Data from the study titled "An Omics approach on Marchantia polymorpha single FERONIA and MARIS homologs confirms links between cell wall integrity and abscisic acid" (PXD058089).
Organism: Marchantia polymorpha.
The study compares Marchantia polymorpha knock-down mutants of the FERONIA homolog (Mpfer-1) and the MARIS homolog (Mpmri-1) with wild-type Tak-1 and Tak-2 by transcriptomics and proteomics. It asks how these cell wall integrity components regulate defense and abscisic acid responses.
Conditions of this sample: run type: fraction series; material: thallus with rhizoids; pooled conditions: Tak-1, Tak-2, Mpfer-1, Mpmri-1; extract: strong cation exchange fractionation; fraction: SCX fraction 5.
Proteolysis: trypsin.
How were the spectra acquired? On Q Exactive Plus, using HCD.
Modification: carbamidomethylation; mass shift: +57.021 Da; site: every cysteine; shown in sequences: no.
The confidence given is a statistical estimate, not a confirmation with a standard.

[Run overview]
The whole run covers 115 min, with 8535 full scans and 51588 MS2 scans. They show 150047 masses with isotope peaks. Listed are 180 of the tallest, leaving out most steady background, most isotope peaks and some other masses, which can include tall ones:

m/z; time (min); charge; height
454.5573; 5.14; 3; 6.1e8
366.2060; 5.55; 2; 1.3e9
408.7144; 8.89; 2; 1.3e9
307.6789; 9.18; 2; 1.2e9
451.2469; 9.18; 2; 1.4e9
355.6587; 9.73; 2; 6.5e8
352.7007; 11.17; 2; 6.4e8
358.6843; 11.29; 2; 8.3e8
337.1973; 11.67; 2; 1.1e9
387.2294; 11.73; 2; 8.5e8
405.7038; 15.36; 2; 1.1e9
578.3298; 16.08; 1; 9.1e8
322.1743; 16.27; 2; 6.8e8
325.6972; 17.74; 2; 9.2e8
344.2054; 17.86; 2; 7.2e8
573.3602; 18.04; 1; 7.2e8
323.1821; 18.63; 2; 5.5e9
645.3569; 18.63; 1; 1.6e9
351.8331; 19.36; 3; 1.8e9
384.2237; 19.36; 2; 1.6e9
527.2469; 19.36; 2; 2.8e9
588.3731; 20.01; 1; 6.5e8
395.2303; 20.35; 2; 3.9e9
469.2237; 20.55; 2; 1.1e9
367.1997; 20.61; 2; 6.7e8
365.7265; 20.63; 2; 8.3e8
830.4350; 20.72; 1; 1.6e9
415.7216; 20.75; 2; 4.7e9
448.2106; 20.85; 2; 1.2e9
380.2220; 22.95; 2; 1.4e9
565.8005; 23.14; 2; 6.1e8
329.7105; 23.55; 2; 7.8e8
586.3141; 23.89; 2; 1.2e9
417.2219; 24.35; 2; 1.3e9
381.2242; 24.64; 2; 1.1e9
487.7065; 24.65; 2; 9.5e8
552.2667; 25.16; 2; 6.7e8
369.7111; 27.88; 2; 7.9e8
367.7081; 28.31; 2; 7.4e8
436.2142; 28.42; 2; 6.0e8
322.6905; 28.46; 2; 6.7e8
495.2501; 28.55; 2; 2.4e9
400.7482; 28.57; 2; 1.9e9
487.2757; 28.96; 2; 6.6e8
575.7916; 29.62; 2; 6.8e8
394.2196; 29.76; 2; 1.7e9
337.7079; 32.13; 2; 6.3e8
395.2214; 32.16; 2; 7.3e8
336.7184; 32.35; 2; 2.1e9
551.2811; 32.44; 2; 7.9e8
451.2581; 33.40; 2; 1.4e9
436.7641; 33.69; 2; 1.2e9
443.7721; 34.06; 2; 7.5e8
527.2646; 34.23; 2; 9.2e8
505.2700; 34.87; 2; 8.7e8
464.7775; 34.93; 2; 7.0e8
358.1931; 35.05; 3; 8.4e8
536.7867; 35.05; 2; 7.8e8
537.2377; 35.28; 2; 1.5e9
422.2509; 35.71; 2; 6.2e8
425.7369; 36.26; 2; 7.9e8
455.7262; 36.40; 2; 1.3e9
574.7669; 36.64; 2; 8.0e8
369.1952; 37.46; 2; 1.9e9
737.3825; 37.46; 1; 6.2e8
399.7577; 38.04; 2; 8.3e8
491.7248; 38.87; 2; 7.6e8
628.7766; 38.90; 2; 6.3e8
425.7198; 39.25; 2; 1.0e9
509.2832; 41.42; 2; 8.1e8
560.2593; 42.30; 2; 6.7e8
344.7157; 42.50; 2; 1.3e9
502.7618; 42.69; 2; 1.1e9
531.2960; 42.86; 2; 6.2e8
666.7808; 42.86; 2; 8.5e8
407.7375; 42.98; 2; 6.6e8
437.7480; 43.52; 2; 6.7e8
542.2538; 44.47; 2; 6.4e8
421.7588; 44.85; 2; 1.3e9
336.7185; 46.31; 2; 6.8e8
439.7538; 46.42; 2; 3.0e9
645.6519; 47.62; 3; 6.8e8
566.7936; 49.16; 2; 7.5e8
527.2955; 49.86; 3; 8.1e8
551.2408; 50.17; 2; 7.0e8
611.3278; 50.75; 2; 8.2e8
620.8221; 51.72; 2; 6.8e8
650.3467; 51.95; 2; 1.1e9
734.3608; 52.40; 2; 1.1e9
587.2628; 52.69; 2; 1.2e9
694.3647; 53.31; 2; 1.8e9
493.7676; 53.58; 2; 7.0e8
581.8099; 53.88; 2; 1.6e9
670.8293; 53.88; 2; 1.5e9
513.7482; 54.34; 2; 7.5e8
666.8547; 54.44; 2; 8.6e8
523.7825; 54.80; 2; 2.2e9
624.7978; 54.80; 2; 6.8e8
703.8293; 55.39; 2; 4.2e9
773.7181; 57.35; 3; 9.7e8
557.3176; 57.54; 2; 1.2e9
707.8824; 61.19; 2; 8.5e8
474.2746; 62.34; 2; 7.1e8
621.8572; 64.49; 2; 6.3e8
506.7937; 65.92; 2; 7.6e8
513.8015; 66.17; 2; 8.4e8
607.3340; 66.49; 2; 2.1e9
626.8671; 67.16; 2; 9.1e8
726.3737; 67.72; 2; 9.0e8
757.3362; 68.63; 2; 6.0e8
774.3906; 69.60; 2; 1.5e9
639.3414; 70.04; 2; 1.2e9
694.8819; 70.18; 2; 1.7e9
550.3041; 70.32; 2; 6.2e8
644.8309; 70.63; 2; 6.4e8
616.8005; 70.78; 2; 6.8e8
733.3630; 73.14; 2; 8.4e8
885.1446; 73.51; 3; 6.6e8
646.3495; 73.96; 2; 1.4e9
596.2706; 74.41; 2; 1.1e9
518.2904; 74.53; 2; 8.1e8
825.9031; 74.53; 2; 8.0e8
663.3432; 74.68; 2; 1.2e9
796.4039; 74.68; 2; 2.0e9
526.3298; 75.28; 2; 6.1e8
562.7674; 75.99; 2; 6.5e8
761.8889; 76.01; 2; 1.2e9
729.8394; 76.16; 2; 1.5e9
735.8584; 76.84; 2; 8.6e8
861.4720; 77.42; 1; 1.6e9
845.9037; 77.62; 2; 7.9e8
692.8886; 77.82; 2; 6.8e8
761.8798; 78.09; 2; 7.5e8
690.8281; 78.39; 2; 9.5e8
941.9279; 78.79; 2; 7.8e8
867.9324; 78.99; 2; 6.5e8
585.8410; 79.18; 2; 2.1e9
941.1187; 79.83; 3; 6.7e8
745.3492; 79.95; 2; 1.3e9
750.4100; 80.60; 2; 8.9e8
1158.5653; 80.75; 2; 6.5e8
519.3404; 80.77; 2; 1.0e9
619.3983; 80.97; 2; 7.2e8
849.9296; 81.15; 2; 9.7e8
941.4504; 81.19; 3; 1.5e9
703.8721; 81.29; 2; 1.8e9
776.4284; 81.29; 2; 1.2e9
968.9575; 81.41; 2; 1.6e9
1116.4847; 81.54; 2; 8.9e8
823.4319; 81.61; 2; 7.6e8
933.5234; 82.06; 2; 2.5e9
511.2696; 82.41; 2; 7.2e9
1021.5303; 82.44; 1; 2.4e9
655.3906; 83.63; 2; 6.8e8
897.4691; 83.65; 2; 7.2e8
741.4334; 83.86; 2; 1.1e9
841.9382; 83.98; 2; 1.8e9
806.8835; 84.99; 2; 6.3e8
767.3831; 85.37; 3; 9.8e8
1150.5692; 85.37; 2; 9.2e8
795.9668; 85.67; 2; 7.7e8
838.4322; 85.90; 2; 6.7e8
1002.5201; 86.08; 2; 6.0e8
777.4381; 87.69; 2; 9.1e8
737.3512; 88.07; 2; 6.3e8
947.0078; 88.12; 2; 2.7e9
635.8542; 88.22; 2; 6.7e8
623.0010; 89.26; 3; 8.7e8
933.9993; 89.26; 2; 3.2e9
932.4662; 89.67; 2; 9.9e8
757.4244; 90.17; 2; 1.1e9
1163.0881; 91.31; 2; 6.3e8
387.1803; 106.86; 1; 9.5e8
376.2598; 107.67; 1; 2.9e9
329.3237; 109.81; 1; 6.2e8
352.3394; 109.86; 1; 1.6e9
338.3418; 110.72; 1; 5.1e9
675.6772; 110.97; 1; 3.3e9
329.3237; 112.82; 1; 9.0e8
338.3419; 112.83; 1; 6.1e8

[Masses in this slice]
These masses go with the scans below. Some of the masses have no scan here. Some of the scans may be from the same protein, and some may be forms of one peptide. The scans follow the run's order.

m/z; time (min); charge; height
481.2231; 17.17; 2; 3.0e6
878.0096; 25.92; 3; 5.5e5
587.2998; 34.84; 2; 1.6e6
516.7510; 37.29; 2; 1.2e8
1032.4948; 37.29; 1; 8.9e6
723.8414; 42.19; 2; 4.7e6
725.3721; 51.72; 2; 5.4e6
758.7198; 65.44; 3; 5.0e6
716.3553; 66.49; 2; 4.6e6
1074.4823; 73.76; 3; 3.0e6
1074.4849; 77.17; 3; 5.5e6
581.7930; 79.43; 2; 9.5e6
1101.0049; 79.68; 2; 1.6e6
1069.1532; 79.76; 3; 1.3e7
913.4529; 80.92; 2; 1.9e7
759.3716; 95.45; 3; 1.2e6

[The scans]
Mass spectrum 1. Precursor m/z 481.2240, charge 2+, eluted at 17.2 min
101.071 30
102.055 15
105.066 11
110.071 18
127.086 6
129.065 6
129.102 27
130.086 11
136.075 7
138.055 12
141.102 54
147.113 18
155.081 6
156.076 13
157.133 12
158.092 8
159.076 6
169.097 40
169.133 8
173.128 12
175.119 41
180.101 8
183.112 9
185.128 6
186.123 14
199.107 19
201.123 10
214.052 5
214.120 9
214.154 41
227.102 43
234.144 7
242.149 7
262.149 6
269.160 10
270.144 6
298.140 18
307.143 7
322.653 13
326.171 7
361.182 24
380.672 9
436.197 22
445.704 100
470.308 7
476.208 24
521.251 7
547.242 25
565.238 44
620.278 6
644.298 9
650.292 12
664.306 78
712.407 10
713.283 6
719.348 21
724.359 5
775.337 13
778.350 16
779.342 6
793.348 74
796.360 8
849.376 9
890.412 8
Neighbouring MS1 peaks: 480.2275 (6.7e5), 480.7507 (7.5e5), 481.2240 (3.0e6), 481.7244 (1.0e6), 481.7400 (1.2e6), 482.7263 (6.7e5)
Peak labels: 175.119 y_1; 436.197 y_3; 565.238 y_4; 664.306 y_5; 793.348 y_6; 445.704 y_7²⁺; 169.097 b_2; 298.140 b_3; 158.092 y_1-NH3; 775.337 y_6-H2O; 141.102 a_2; 270.144 a_3; 199.107 int. PE-CO; 227.102 int. PE; 326.171 int. PEV; 102.055 imm. E
What it could be: {"APEVETCR": "99%"}
Protein: Protein transport protein sec16 (AXG93_2490s1400, A0A176W5R0)

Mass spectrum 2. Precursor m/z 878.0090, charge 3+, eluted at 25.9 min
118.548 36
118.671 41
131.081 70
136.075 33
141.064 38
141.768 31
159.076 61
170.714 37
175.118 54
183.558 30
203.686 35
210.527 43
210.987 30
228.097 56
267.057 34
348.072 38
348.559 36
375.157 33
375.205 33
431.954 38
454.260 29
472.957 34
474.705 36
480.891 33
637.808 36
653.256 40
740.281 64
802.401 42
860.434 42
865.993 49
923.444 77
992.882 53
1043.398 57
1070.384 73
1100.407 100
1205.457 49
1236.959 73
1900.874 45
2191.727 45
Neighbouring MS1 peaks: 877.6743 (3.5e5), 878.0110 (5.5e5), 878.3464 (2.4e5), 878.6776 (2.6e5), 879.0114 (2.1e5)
Peak labels: 175.118 y_1; 653.256 y_5; 740.281 y_6; 1070.384 y_10; 992.882 y_18²⁺; 1043.398 y_19²⁺; 1100.407 y_20²⁺; 1236.959 y_23²⁺; 159.076 b_2; 141.064 b_2-H2O; 228.097 b_3-H2O; 131.081 a_2; 136.075 imm. Y
What it could be: {"GTSGENTEENHAGNYGDSASSM[+15.9949]EDR via the M+1 peak": "90%"}
Protein: Protein transport protein sec16 (AXG93_2490s1400, A0A176W5R0)

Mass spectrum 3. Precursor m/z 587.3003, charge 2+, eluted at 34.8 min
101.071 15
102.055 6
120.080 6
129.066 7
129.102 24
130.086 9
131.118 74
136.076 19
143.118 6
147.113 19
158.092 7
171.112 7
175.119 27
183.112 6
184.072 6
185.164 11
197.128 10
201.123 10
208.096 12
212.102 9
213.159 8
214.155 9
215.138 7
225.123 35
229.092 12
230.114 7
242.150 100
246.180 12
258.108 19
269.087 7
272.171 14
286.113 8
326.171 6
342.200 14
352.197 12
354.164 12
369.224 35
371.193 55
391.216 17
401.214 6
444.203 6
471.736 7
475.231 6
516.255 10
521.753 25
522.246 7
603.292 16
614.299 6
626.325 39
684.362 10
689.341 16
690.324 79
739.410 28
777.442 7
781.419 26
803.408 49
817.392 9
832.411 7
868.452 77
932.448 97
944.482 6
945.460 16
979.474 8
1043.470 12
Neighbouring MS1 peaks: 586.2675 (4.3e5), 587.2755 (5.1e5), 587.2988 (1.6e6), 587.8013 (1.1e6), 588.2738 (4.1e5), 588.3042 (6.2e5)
Peak labels: 175.119 y_1; 272.171 y_2; 369.224 y_3; 516.255 y_4; 603.292 y_5; 690.324 y_6; 803.408 y_7; 932.448 y_8; 242.150 b_2; 371.193 b_3; 158.092 y_1-NH3; 352.197 y_3-NH3; 626.325 y_6-CH4SO; 739.410 y_7-CH4SO; 868.452 y_8-CH4SO; 521.753 y_9-H2O²⁺; 522.246 y_9-NH3²⁺; 225.123 b_2-NH3; 354.164 b_3-NH3; 214.155 a_2; 183.112 int. IS-H2O; 201.123 int. IS; 230.114 int. QE-CO; 258.108 int. QE; 101.071 imm. Q; 102.055 imm. E
What it could be: {"LQEISSM[+15.9949]PPR": "99%"}
Protein: Protein transport protein sec16 (AXG93_2490s1400, A0A176W5R0)

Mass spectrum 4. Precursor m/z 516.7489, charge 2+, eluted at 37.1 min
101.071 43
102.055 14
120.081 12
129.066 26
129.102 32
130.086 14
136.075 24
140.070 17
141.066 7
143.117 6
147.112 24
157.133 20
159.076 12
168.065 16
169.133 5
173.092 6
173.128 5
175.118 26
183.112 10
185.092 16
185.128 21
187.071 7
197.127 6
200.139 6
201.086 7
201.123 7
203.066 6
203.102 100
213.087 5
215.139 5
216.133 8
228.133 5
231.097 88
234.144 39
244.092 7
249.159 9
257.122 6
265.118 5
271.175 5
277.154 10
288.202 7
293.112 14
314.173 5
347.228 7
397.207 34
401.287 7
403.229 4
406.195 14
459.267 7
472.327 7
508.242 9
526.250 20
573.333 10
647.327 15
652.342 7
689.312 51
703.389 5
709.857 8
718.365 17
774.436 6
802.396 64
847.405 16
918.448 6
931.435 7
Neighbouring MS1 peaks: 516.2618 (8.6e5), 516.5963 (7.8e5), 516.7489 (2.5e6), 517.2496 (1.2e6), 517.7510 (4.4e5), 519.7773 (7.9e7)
Peak labels: 147.112 y_1; 234.144 y_2; 397.207 y_3; 526.250 y_4; 689.312 y_5; 802.396 y_6; 931.435 y_7; 231.097 b_2; 129.102 y_1-H2O; 130.086 y_1-NH3; 216.133 y_2-H2O; 508.242 y_4-H2O; 213.087 b_2-H2O; 203.102 a_2; 249.159 int. IY-CO; 265.118 int. YE-CO; 277.154 int. IY; 293.112 int. YE; 406.195 int. EIY; 102.055 imm. E; 136.075 imm. Y
What it could be: {"TEIYEYSK": "99%"}
Protein: Protein transport protein sec16 (AXG93_2490s1400, A0A176W5R0)

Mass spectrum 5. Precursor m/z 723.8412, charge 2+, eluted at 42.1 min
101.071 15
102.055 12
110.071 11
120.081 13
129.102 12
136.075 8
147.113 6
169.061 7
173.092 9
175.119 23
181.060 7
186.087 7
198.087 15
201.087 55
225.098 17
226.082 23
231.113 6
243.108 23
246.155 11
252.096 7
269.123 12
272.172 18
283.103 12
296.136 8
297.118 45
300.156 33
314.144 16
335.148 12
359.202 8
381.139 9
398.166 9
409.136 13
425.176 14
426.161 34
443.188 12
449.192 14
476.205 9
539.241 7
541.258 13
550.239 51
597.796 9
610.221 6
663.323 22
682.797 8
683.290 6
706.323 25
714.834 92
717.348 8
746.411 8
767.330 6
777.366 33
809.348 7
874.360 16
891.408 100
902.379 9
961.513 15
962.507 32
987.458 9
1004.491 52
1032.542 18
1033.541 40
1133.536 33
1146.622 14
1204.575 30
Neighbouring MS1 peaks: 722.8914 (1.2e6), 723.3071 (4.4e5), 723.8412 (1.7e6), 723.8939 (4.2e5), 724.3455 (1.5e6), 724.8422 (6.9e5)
Peak labels: 175.119 y_1; 335.148 y_2; 449.192 y_3; 550.239 y_4; 663.323 y_5; 777.366 y_6; 891.408 y_7; 1004.491 y_8; 1133.536 y_9; 1204.575 y_10; 243.108 b_2; 314.144 b_3; 443.188 b_4; 987.458 y_8-NH3; 225.098 b_2-H2O; 226.082 b_2-NH3; 296.136 b_3-H2O; 297.118 b_3-NH3; 425.176 b_4-H2O; 426.161 b_4-NH3; 539.241 b_5-NH3; 767.330 b_7-NH3; 101.071 a_1; 714.834 parent-H2O²⁺; 173.092 int. AE-CO; 186.087 int. NA; 201.087 int. AE; 102.055 imm. E
What it could be: {"QNAEINNITNCR": "99%"}
Protein: C3H1-type domain-containing protein (AXG93_1278s1110, A0A176WS34)

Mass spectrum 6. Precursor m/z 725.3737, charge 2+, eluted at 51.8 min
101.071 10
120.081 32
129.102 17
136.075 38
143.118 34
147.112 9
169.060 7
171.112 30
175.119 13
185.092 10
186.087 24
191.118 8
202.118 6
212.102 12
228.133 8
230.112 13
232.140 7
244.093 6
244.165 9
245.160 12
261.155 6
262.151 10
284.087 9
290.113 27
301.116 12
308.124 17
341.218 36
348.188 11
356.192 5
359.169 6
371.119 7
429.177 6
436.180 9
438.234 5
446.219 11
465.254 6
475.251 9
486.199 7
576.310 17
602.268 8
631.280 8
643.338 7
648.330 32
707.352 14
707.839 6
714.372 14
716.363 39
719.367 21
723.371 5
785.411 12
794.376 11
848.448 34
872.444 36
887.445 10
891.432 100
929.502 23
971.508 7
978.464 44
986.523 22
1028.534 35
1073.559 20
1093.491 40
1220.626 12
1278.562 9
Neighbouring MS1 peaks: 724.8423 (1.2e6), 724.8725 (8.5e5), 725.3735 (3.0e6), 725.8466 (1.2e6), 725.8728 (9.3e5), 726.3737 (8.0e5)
Peak labels: 147.112 y_1; 261.155 y_2; 348.188 y_3; 648.330 y_7; 719.367 y_8; 929.502 y_10; 465.254 y_10²⁺; 986.523 y_11; 1073.559 y_12; 1220.626 y_13; 230.112 b_2; 129.102 y_1-H2O; 212.102 b_2-H2O; 359.169 b_3-H2O; 101.071 a_1; 202.118 a_2; 716.363 parent-H2O²⁺; 186.087 int. AGG; 120.081 imm. F
What it could be: {"QTFSGPLAGGSVSNK": "99%"}
Protein: Protein transport protein sec16 (AXG93_2490s1400, A0A176W5R0)
Likely co-fragmented peptide: GLGQDSPSMSNLSR (2+, m/z 724.85): 171.112 b_2; 175.119 y_1; 228.133 b_3; 262.151 y_2; 356.192 b_4; 576.310 y_5; 707.352 y_6; 794.376 y_7; 891.432 y_8; 978.464 y_9; 1093.491 y_10

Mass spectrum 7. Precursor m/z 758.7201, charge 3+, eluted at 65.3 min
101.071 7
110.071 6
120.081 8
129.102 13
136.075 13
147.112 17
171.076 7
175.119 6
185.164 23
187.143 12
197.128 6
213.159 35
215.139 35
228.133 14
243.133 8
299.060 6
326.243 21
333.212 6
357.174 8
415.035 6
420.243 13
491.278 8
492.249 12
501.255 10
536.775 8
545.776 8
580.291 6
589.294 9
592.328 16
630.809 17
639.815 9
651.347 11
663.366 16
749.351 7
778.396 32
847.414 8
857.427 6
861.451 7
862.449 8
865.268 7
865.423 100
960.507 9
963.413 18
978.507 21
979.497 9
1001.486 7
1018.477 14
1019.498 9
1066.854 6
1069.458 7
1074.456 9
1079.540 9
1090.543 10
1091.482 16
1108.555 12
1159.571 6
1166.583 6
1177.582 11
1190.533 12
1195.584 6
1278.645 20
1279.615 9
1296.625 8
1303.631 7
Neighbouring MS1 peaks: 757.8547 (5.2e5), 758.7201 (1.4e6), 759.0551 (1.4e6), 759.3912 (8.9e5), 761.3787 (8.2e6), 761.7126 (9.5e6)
Peak labels: 147.112 y_1; 333.212 y_3; 420.243 y_4; 491.278 y_5; 592.328 y_6; 663.366 y_7; 778.396 y_8; 865.423 y_9; 978.507 y_10; 1079.540 y_11; 1166.583 y_12; 243.133 b_2; 651.347 b_6; 1108.555 b_11; 1195.584 b_12; 1296.625 b_13; 129.102 y_1-H2O; 847.414 y_9-H2O; 960.507 y_10-H2O; 979.497 y_20-NH3²⁺; 1090.543 b_11-H2O; 545.776 b_11-H2O²⁺; 1177.582 b_12-H2O; 589.294 b_12-H2O²⁺; 639.815 b_13-H2O²⁺; 215.139 a_2; 110.071 imm. H
What it could be: {"ELGTIHPSTTASTISDATASSVK": "99%"}
Protein: Protein transport protein sec16 (AXG93_2490s1400, A0A176W5R0)

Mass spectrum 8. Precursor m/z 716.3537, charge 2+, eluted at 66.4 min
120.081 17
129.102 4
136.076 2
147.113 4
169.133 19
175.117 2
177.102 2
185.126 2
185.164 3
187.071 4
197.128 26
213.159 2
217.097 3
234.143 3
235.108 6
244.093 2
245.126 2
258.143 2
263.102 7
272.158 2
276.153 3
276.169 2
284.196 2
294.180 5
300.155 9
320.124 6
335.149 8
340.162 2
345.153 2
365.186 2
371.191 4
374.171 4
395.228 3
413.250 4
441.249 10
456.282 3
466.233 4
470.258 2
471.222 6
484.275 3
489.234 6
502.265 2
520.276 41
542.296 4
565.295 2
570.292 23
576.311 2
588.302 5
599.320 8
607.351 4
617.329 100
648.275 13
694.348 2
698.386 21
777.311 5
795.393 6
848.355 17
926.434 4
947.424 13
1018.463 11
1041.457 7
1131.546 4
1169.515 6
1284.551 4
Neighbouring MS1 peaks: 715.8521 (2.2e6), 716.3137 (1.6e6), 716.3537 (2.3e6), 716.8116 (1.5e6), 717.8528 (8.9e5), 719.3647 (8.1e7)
Peak labels: 175.117 y_1; 335.149 y_2; 648.275 y_5; 777.311 y_6; 848.355 y_7; 947.424 y_8; 1018.463 y_9; 1131.546 y_10; 187.071 b_2; 300.155 b_3; 484.275 b_5; 395.228 b_4-H2O; 272.158 a_3; 456.282 a_5
What it could be: {"EGILAVAEPTDCR via the M+1 peak": "99%"}
Protein: C3H1-type domain-containing protein (AXG93_1278s1110, A0A176WS34)

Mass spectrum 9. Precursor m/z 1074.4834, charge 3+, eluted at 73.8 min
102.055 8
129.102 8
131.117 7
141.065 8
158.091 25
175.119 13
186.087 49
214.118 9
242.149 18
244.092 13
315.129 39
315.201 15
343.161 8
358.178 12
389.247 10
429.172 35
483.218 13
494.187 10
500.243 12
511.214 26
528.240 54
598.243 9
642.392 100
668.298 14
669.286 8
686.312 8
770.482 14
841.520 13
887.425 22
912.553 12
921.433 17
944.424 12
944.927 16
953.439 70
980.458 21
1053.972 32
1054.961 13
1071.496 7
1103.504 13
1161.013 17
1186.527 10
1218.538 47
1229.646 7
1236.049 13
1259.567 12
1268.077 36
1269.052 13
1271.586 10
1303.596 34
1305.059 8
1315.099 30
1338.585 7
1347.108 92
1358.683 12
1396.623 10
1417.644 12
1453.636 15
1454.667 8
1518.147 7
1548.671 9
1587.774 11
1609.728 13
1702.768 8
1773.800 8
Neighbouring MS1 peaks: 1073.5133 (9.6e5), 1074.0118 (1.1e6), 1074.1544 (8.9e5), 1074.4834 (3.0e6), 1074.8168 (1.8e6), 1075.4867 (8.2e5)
Peak labels: 175.119 y_1; 389.247 y_3; 642.392 y_6; 770.482 y_7; 841.520 y_8; 912.553 y_9; 1229.646 y_12; 1358.683 y_13; 1587.774 y_15; 887.425 y_17²⁺; 944.927 y_18²⁺; 980.458 y_19²⁺; 1053.972 y_20²⁺; 1103.504 y_21²⁺; 1161.013 y_22²⁺; 1218.538 y_23²⁺; 1268.077 y_24²⁺; 1303.596 y_25²⁺; 1347.108 y_26²⁺; 1396.623 y_27²⁺; 1453.636 y_28²⁺; 186.087 b_2; 315.129 b_3; 429.172 b_4; 528.240 b_5; 686.312 b_7; 1186.527 y_23-CH4SO²⁺; 1259.567 y_24-NH3²⁺; 1271.586 y_25-CH4SO²⁺; 1315.099 y_26-CH4SO²⁺; 1338.585 y_26-NH3²⁺; 511.214 b_5-NH3; 598.243 b_6-NH3; 668.298 b_7-H2O; 669.286 b_7-NH3; 158.091 a_2; 500.243 a_5; 214.118 int. NV; 244.092 int. EN; 343.161 int. ENV; 102.055 imm. E
What it could be: {"NAENVSAVDDVM[+15.9949]ADADNDEGMEAAKPGVTIR via the M+1 peak": "99%"}
Protein: C3H1-type domain-containing protein (AXG93_1278s1110, A0A176WS34)

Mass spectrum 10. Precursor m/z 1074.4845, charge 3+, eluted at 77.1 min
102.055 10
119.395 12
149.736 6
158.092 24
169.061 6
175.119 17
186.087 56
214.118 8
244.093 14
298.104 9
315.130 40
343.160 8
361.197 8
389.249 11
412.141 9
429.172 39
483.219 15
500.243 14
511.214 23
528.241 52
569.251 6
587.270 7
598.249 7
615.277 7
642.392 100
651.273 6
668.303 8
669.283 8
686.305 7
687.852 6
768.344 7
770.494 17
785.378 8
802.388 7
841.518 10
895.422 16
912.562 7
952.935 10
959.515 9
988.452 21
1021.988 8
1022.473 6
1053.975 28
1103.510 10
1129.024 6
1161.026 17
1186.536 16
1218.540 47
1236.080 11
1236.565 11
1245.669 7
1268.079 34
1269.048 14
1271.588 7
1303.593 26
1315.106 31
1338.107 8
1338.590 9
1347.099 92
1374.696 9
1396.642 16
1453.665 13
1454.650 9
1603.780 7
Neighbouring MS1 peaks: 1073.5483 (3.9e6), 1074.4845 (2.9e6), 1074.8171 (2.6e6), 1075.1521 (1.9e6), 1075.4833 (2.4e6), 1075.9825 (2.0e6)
Peak labels: 175.119 y_1; 389.249 y_3; 642.392 y_6; 770.494 y_7; 841.518 y_8; 912.562 y_9; 1245.669 y_12; 1374.696 y_13; 687.852 y_13²⁺; 1603.780 y_15; 802.388 y_15²⁺; 895.422 y_17²⁺; 952.935 y_18²⁺; 988.452 y_19²⁺; 1053.975 y_20²⁺; 1103.510 y_21²⁺; 1161.026 y_22²⁺; 1218.540 y_23²⁺; 1268.079 y_24²⁺; 1303.593 y_25²⁺; 1347.099 y_26²⁺; 1396.642 y_27²⁺; 1453.665 y_28²⁺; 186.087 b_2; 315.130 b_3; 429.172 b_4; 528.241 b_5; 615.277 b_6; 686.305 b_7; 785.378 b_8; 1129.024 y_22-CH4SO²⁺; 1186.536 y_23-CH4SO²⁺; 1271.588 y_25-CH4SO²⁺; 1315.106 y_26-CH4SO²⁺; 1338.107 y_26-H2O²⁺; 1338.590 y_26-NH3²⁺; 169.061 b_2-NH3; 298.104 b_3-NH3; 412.141 b_4-NH3; 511.214 b_5-NH3; 598.249 b_6-NH3; 668.303 b_7-H2O; 669.283 b_7-NH3; 768.344 b_8-NH3; 158.092 a_2; 500.243 a_5; 214.118 int. NV; 244.093 int. EN; 343.160 int. ENV; 102.055 imm. E
What it could be: {"NAENVSAVDDVMADADNDEGM[+15.9949]EAAKPGVTIR via the M+1 peak": "99%"}
Protein: C3H1-type domain-containing protein (AXG93_1278s1110, A0A176WS34)

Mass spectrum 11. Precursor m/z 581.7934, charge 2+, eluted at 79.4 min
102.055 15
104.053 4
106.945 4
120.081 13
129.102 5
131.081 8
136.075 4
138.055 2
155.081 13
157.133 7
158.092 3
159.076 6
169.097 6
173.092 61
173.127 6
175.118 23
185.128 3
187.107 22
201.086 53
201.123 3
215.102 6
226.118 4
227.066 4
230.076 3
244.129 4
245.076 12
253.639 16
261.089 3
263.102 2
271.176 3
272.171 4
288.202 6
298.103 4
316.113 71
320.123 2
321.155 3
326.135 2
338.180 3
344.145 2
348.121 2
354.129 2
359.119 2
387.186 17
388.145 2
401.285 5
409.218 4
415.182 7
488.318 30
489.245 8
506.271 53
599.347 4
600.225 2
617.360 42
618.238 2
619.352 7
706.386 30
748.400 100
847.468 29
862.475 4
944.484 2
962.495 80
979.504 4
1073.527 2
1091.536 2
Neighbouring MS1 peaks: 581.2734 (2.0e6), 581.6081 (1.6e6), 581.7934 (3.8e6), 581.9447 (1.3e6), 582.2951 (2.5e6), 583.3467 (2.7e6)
Peak labels: 175.118 y_1; 288.202 y_2; 401.285 y_3; 488.318 y_4; 617.360 y_5; 748.400 y_6; 847.468 y_7; 962.495 y_8; 1091.536 y_9; 201.086 b_2; 316.113 b_3; 415.182 b_4; 158.092 y_1-NH3; 271.176 y_2-NH3; 599.347 y_5-H2O; 944.484 y_8-H2O; 1073.527 y_9-H2O; 298.103 b_3-H2O; 173.092 a_2; 387.186 a_4; 173.127 int. SL-CO; 187.107 int. DV-CO; 201.123 int. SL; 215.102 int. DV; 227.066 int. ED-H2O; 245.076 int. ED; 261.089 int. ME; 326.135 int. EDV-H2O; 344.145 int. EDV; 348.121 int. MES; 102.055 imm. E; 104.053 imm. M
What it could be: {"AEDVMESLLR": "99%"}
Protein: C3H1-type domain-containing protein (AXG93_1278s1110, A0A176WS34)
Likely co-fragmented peptide: SANDETFDGVSLPAYR (3+, m/z 581.27): 159.076 b_2; 338.180 y_2; 388.145 b_4; 409.218 y_3; 506.271 y_4; 618.238 b_6; 619.352 y_5; 706.386 y_6; 862.475 y_8

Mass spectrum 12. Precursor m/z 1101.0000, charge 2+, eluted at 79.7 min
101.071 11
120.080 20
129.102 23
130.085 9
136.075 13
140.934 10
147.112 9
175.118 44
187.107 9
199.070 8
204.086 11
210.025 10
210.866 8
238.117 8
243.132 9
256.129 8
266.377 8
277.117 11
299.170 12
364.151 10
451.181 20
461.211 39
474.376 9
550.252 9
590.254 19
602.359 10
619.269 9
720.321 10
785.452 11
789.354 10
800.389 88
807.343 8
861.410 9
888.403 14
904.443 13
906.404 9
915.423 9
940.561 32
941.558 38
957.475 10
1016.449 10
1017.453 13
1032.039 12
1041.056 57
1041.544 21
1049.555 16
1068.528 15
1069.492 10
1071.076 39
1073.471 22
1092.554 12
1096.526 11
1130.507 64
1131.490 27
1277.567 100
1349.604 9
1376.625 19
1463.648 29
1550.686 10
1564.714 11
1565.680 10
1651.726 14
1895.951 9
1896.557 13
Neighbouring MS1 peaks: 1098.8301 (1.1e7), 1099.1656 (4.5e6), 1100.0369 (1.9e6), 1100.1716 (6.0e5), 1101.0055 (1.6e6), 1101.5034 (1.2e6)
Peak labels: 175.118 y_1; 461.211 y_4; 590.254 y_5; 800.389 y_7; 915.423 y_8; 1016.449 y_9; 1073.471 y_10; 1130.507 y_11; 1277.567 y_12; 1376.625 y_13; 1463.648 y_14; 1564.714 y_15; 1651.726 y_16; 187.107 b_2; 550.252 b_5; 256.129 b_3-H2O; 619.269 b_6-H2O; 720.321 b_7-H2O; 807.343 b_8-H2O; 906.404 b_9-H2O; 243.132 int. IE; 277.117 int. FE; 451.181 int. SSFE; 120.080 imm. F; 1017.453 y_9 isotope
What it could be: {"VSSFESTSVFGGTDPIEGNDR": "99%"}
Protein: Protein transport protein sec16 (AXG93_2490s1400, A0A176W5R0)

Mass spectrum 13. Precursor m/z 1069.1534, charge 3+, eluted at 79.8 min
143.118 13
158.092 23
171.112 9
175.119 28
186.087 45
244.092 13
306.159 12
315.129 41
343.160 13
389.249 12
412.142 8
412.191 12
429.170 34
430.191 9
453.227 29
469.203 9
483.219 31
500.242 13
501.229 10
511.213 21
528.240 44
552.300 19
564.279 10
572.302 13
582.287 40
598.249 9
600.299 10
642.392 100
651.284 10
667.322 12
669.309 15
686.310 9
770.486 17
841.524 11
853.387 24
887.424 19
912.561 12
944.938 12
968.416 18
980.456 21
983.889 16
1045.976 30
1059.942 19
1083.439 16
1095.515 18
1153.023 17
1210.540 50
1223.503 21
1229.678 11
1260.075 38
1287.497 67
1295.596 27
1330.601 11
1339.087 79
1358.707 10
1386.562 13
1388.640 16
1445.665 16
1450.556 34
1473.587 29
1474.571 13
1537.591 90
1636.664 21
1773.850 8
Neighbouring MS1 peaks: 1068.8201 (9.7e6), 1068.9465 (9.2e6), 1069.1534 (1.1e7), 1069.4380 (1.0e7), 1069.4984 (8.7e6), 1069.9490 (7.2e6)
Peak labels: 175.119 y_1; 389.249 y_3; 642.392 y_6; 770.486 y_7; 841.524 y_8; 912.561 y_9; 1358.707 y_13; 1773.850 y_17; 887.424 y_17²⁺; 944.938 y_18²⁺; 980.456 y_19²⁺; 1045.976 y_20²⁺; 1095.515 y_21²⁺; 1153.023 y_22²⁺; 1210.540 y_23²⁺; 1260.075 y_24²⁺; 1295.596 y_25²⁺; 1388.640 y_27²⁺; 1445.665 y_28²⁺; 186.087 b_2; 315.129 b_3; 429.170 b_4; 528.240 b_5; 686.310 b_7; 1330.601 y_26-NH3²⁺; 412.142 b_4-NH3; 511.213 b_5-NH3; 598.249 b_6-NH3; 158.092 a_2; 500.242 a_5; 143.118 int. AV-CO; 171.112 int. AV; 244.092 int. EN; 343.160 int. ENV; 430.191 int. ENVS
What it could be: {"NAENVSAVDDVMADADNDEGMEAAKPGVTIR via the M+1 peak": "99%"}
Protein: C3H1-type domain-containing protein (AXG93_1278s1110, A0A176WS34)

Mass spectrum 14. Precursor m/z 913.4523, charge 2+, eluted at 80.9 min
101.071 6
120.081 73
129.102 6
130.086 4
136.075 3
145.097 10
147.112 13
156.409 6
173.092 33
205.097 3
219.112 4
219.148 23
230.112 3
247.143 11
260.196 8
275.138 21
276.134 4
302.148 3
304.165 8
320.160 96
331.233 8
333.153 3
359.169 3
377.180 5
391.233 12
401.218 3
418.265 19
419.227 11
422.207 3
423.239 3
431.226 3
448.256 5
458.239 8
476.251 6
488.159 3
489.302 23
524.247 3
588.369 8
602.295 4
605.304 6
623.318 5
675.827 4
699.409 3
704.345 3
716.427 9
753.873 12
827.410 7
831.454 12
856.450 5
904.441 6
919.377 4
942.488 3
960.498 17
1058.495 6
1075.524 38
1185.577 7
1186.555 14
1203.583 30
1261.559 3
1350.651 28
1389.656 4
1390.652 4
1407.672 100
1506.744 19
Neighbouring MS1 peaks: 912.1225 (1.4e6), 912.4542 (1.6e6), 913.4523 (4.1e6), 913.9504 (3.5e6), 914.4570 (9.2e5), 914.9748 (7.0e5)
Peak labels: 147.112 y_1; 260.196 y_2; 331.233 y_3; 418.265 y_4; 489.302 y_5; 588.369 y_6; 716.427 y_7; 831.454 y_8; 960.498 y_9; 1075.524 y_10; 1203.583 y_11; 602.295 y_11²⁺; 1350.651 y_12; 675.827 y_12²⁺; 1407.672 y_13; 704.345 y_13²⁺; 1506.744 y_14; 753.873 y_14²⁺; 827.410 y_15²⁺; 173.092 b_2; 320.160 b_3; 419.227 b_4; 476.251 b_5; 623.318 b_6; 129.102 y_1-H2O; 130.086 y_1-NH3; 699.409 y_7-NH3; 942.488 y_9-H2O; 1058.495 y_10-NH3; 1185.577 y_11-H2O; 1186.555 y_11-NH3; 1389.656 y_13-H2O; 302.148 b_3-H2O; 401.218 b_4-H2O; 458.239 b_5-H2O; 605.304 b_6-H2O; 145.097 a_2; 391.233 a_4; 448.256 a_5; 904.441 parent-H2O²⁺; 205.097 int. GF; 219.112 int. AF; 219.148 int. FV-CO; 230.112 int. ASA; 247.143 int. FV; 276.134 int. FQ; 304.165 int. FVG; 333.153 int. GFQ; 488.159 int. QDED; 101.071 imm. Q; 120.081 imm. F; 1390.652 y_13-H2O isotope
What it could be: {"TAFVGFQDEDQVASAIK": "99%"}
Protein: C3H1-type domain-containing protein (AXG93_1278s1110, A0A176WS34)

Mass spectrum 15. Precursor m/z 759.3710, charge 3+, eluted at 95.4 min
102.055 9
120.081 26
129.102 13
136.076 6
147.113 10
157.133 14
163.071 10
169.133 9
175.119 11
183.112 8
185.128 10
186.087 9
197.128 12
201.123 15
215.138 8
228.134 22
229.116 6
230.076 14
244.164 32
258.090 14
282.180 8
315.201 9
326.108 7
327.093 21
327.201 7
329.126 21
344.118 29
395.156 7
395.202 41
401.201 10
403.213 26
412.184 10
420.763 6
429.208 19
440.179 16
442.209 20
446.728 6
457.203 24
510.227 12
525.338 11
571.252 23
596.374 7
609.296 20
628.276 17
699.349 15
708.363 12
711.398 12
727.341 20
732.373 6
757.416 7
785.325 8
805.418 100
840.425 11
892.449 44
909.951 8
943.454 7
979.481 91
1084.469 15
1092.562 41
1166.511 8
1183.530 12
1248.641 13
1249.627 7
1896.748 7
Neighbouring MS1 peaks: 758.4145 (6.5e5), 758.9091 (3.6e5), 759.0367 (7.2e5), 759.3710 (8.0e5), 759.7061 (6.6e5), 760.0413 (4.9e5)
Peak labels: 175.119 y_1; 395.202 y_3; 510.227 y_4; 609.296 y_5; 708.363 y_6; 805.418 y_7; 403.213 y_7²⁺; 892.449 y_8; 446.728 y_8²⁺; 979.481 y_9; 1092.562 y_10; 1248.641 y_12; 909.951 y_17²⁺; 230.076 b_2; 344.118 b_4; 457.203 b_5; 785.325 b_8; 1084.469 b_11; 1183.530 b_12; 326.108 b_4-H2O; 327.093 b_4-NH3; 440.179 b_5-NH3; 1166.511 b_12-NH3; 429.208 a_5; 157.133 int. AL-CO; 169.133 int. PV-CO; 183.112 int. LS-H2O; 185.128 int. AL; 197.128 int. PV; 201.123 int. LS; 228.134 int. GGL; 258.090 int. PC; 329.126 int. PCA; 442.209 int. LPCA; 571.252 int. PCALE; 628.276 int. PCALEG; 102.055 imm. E; 136.076 imm. Y
What it could be: {"DNGGLPCALEGVLSSPVVDGYR via the M+1 peak": "99%"}
Protein: C3H1-type domain-containing protein (AXG93_1278s1110, A0A176WS34)

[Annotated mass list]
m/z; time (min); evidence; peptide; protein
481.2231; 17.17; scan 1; APEVETCR; Protein transport protein sec16 (A0A176W5R0)
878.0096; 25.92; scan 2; GTSGENTEENHAGNYGDSASSM[+15.9949]EDR via the M+1 peak; Protein transport protein sec16 (A0A176W5R0)
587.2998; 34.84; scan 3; LQEISSM[+15.9949]PPR; Protein transport protein sec16 (A0A176W5R0)
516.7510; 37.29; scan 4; TEIYEYSK; Protein transport protein sec16 (A0A176W5R0)
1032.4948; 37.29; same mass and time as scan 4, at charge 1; TEIYEYSK; Protein transport protein sec16 (A0A176W5R0)
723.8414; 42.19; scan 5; QNAEINNITNCR; C3H1-type domain-containing protein (A0A176WS34)
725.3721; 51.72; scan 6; QTFSGPLAGGSVSNK; Protein transport protein sec16 (A0A176W5R0)
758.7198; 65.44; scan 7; ELGTIHPSTTASTISDATASSVK; Protein transport protein sec16 (A0A176W5R0)
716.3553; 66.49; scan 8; EGILAVAEPTDCR via the M+1 peak; C3H1-type domain-containing protein (A0A176WS34)
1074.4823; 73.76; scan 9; NAENVSAVDDVM[+15.9949]ADADNDEGMEAAKPGVTIR via the M+1 peak; C3H1-type domain-containing protein (A0A176WS34)
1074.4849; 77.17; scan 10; NAENVSAVDDVMADADNDEGM[+15.9949]EAAKPGVTIR via the M+1 peak; C3H1-type domain-containing protein (A0A176WS34)
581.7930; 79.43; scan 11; AEDVMESLLR; C3H1-type domain-containing protein (A0A176WS34)
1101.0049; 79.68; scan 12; VSSFESTSVFGGTDPIEGNDR; Protein transport protein sec16 (A0A176W5R0)
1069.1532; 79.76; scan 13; NAENVSAVDDVMADADNDEGMEAAKPGVTIR via the M+1 peak; C3H1-type domain-containing protein (A0A176WS34)
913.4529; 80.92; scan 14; TAFVGFQDEDQVASAIK; C3H1-type domain-containing protein (A0A176WS34)
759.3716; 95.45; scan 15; DNGGLPCALEGVLSSPVVDGYR via the M+1 peak; C3H1-type domain-containing protein (A0A176WS34)

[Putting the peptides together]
- Scans 1, 2, 3, 4, 6, 7 and 12: 7 peptides of Protein transport protein sec16 (AXG93_2490s1400, A0A176W5R0). These scans cover residues 195-217, 864-878, 1166-1173, 1222-1229, 1323-1332, 1525-1549 and 1575-1595 of its 1733 residues.
- Scans 5, 8, 9, 10, 11, 13, 14 and 15: 6 peptides of C3H1-type domain-containing protein (AXG93_1278s1110, A0A176WS34). These scans cover residues 210-226, 251-281, 338-359, 385-397, 615-626 and 632-641 of its 783 residues.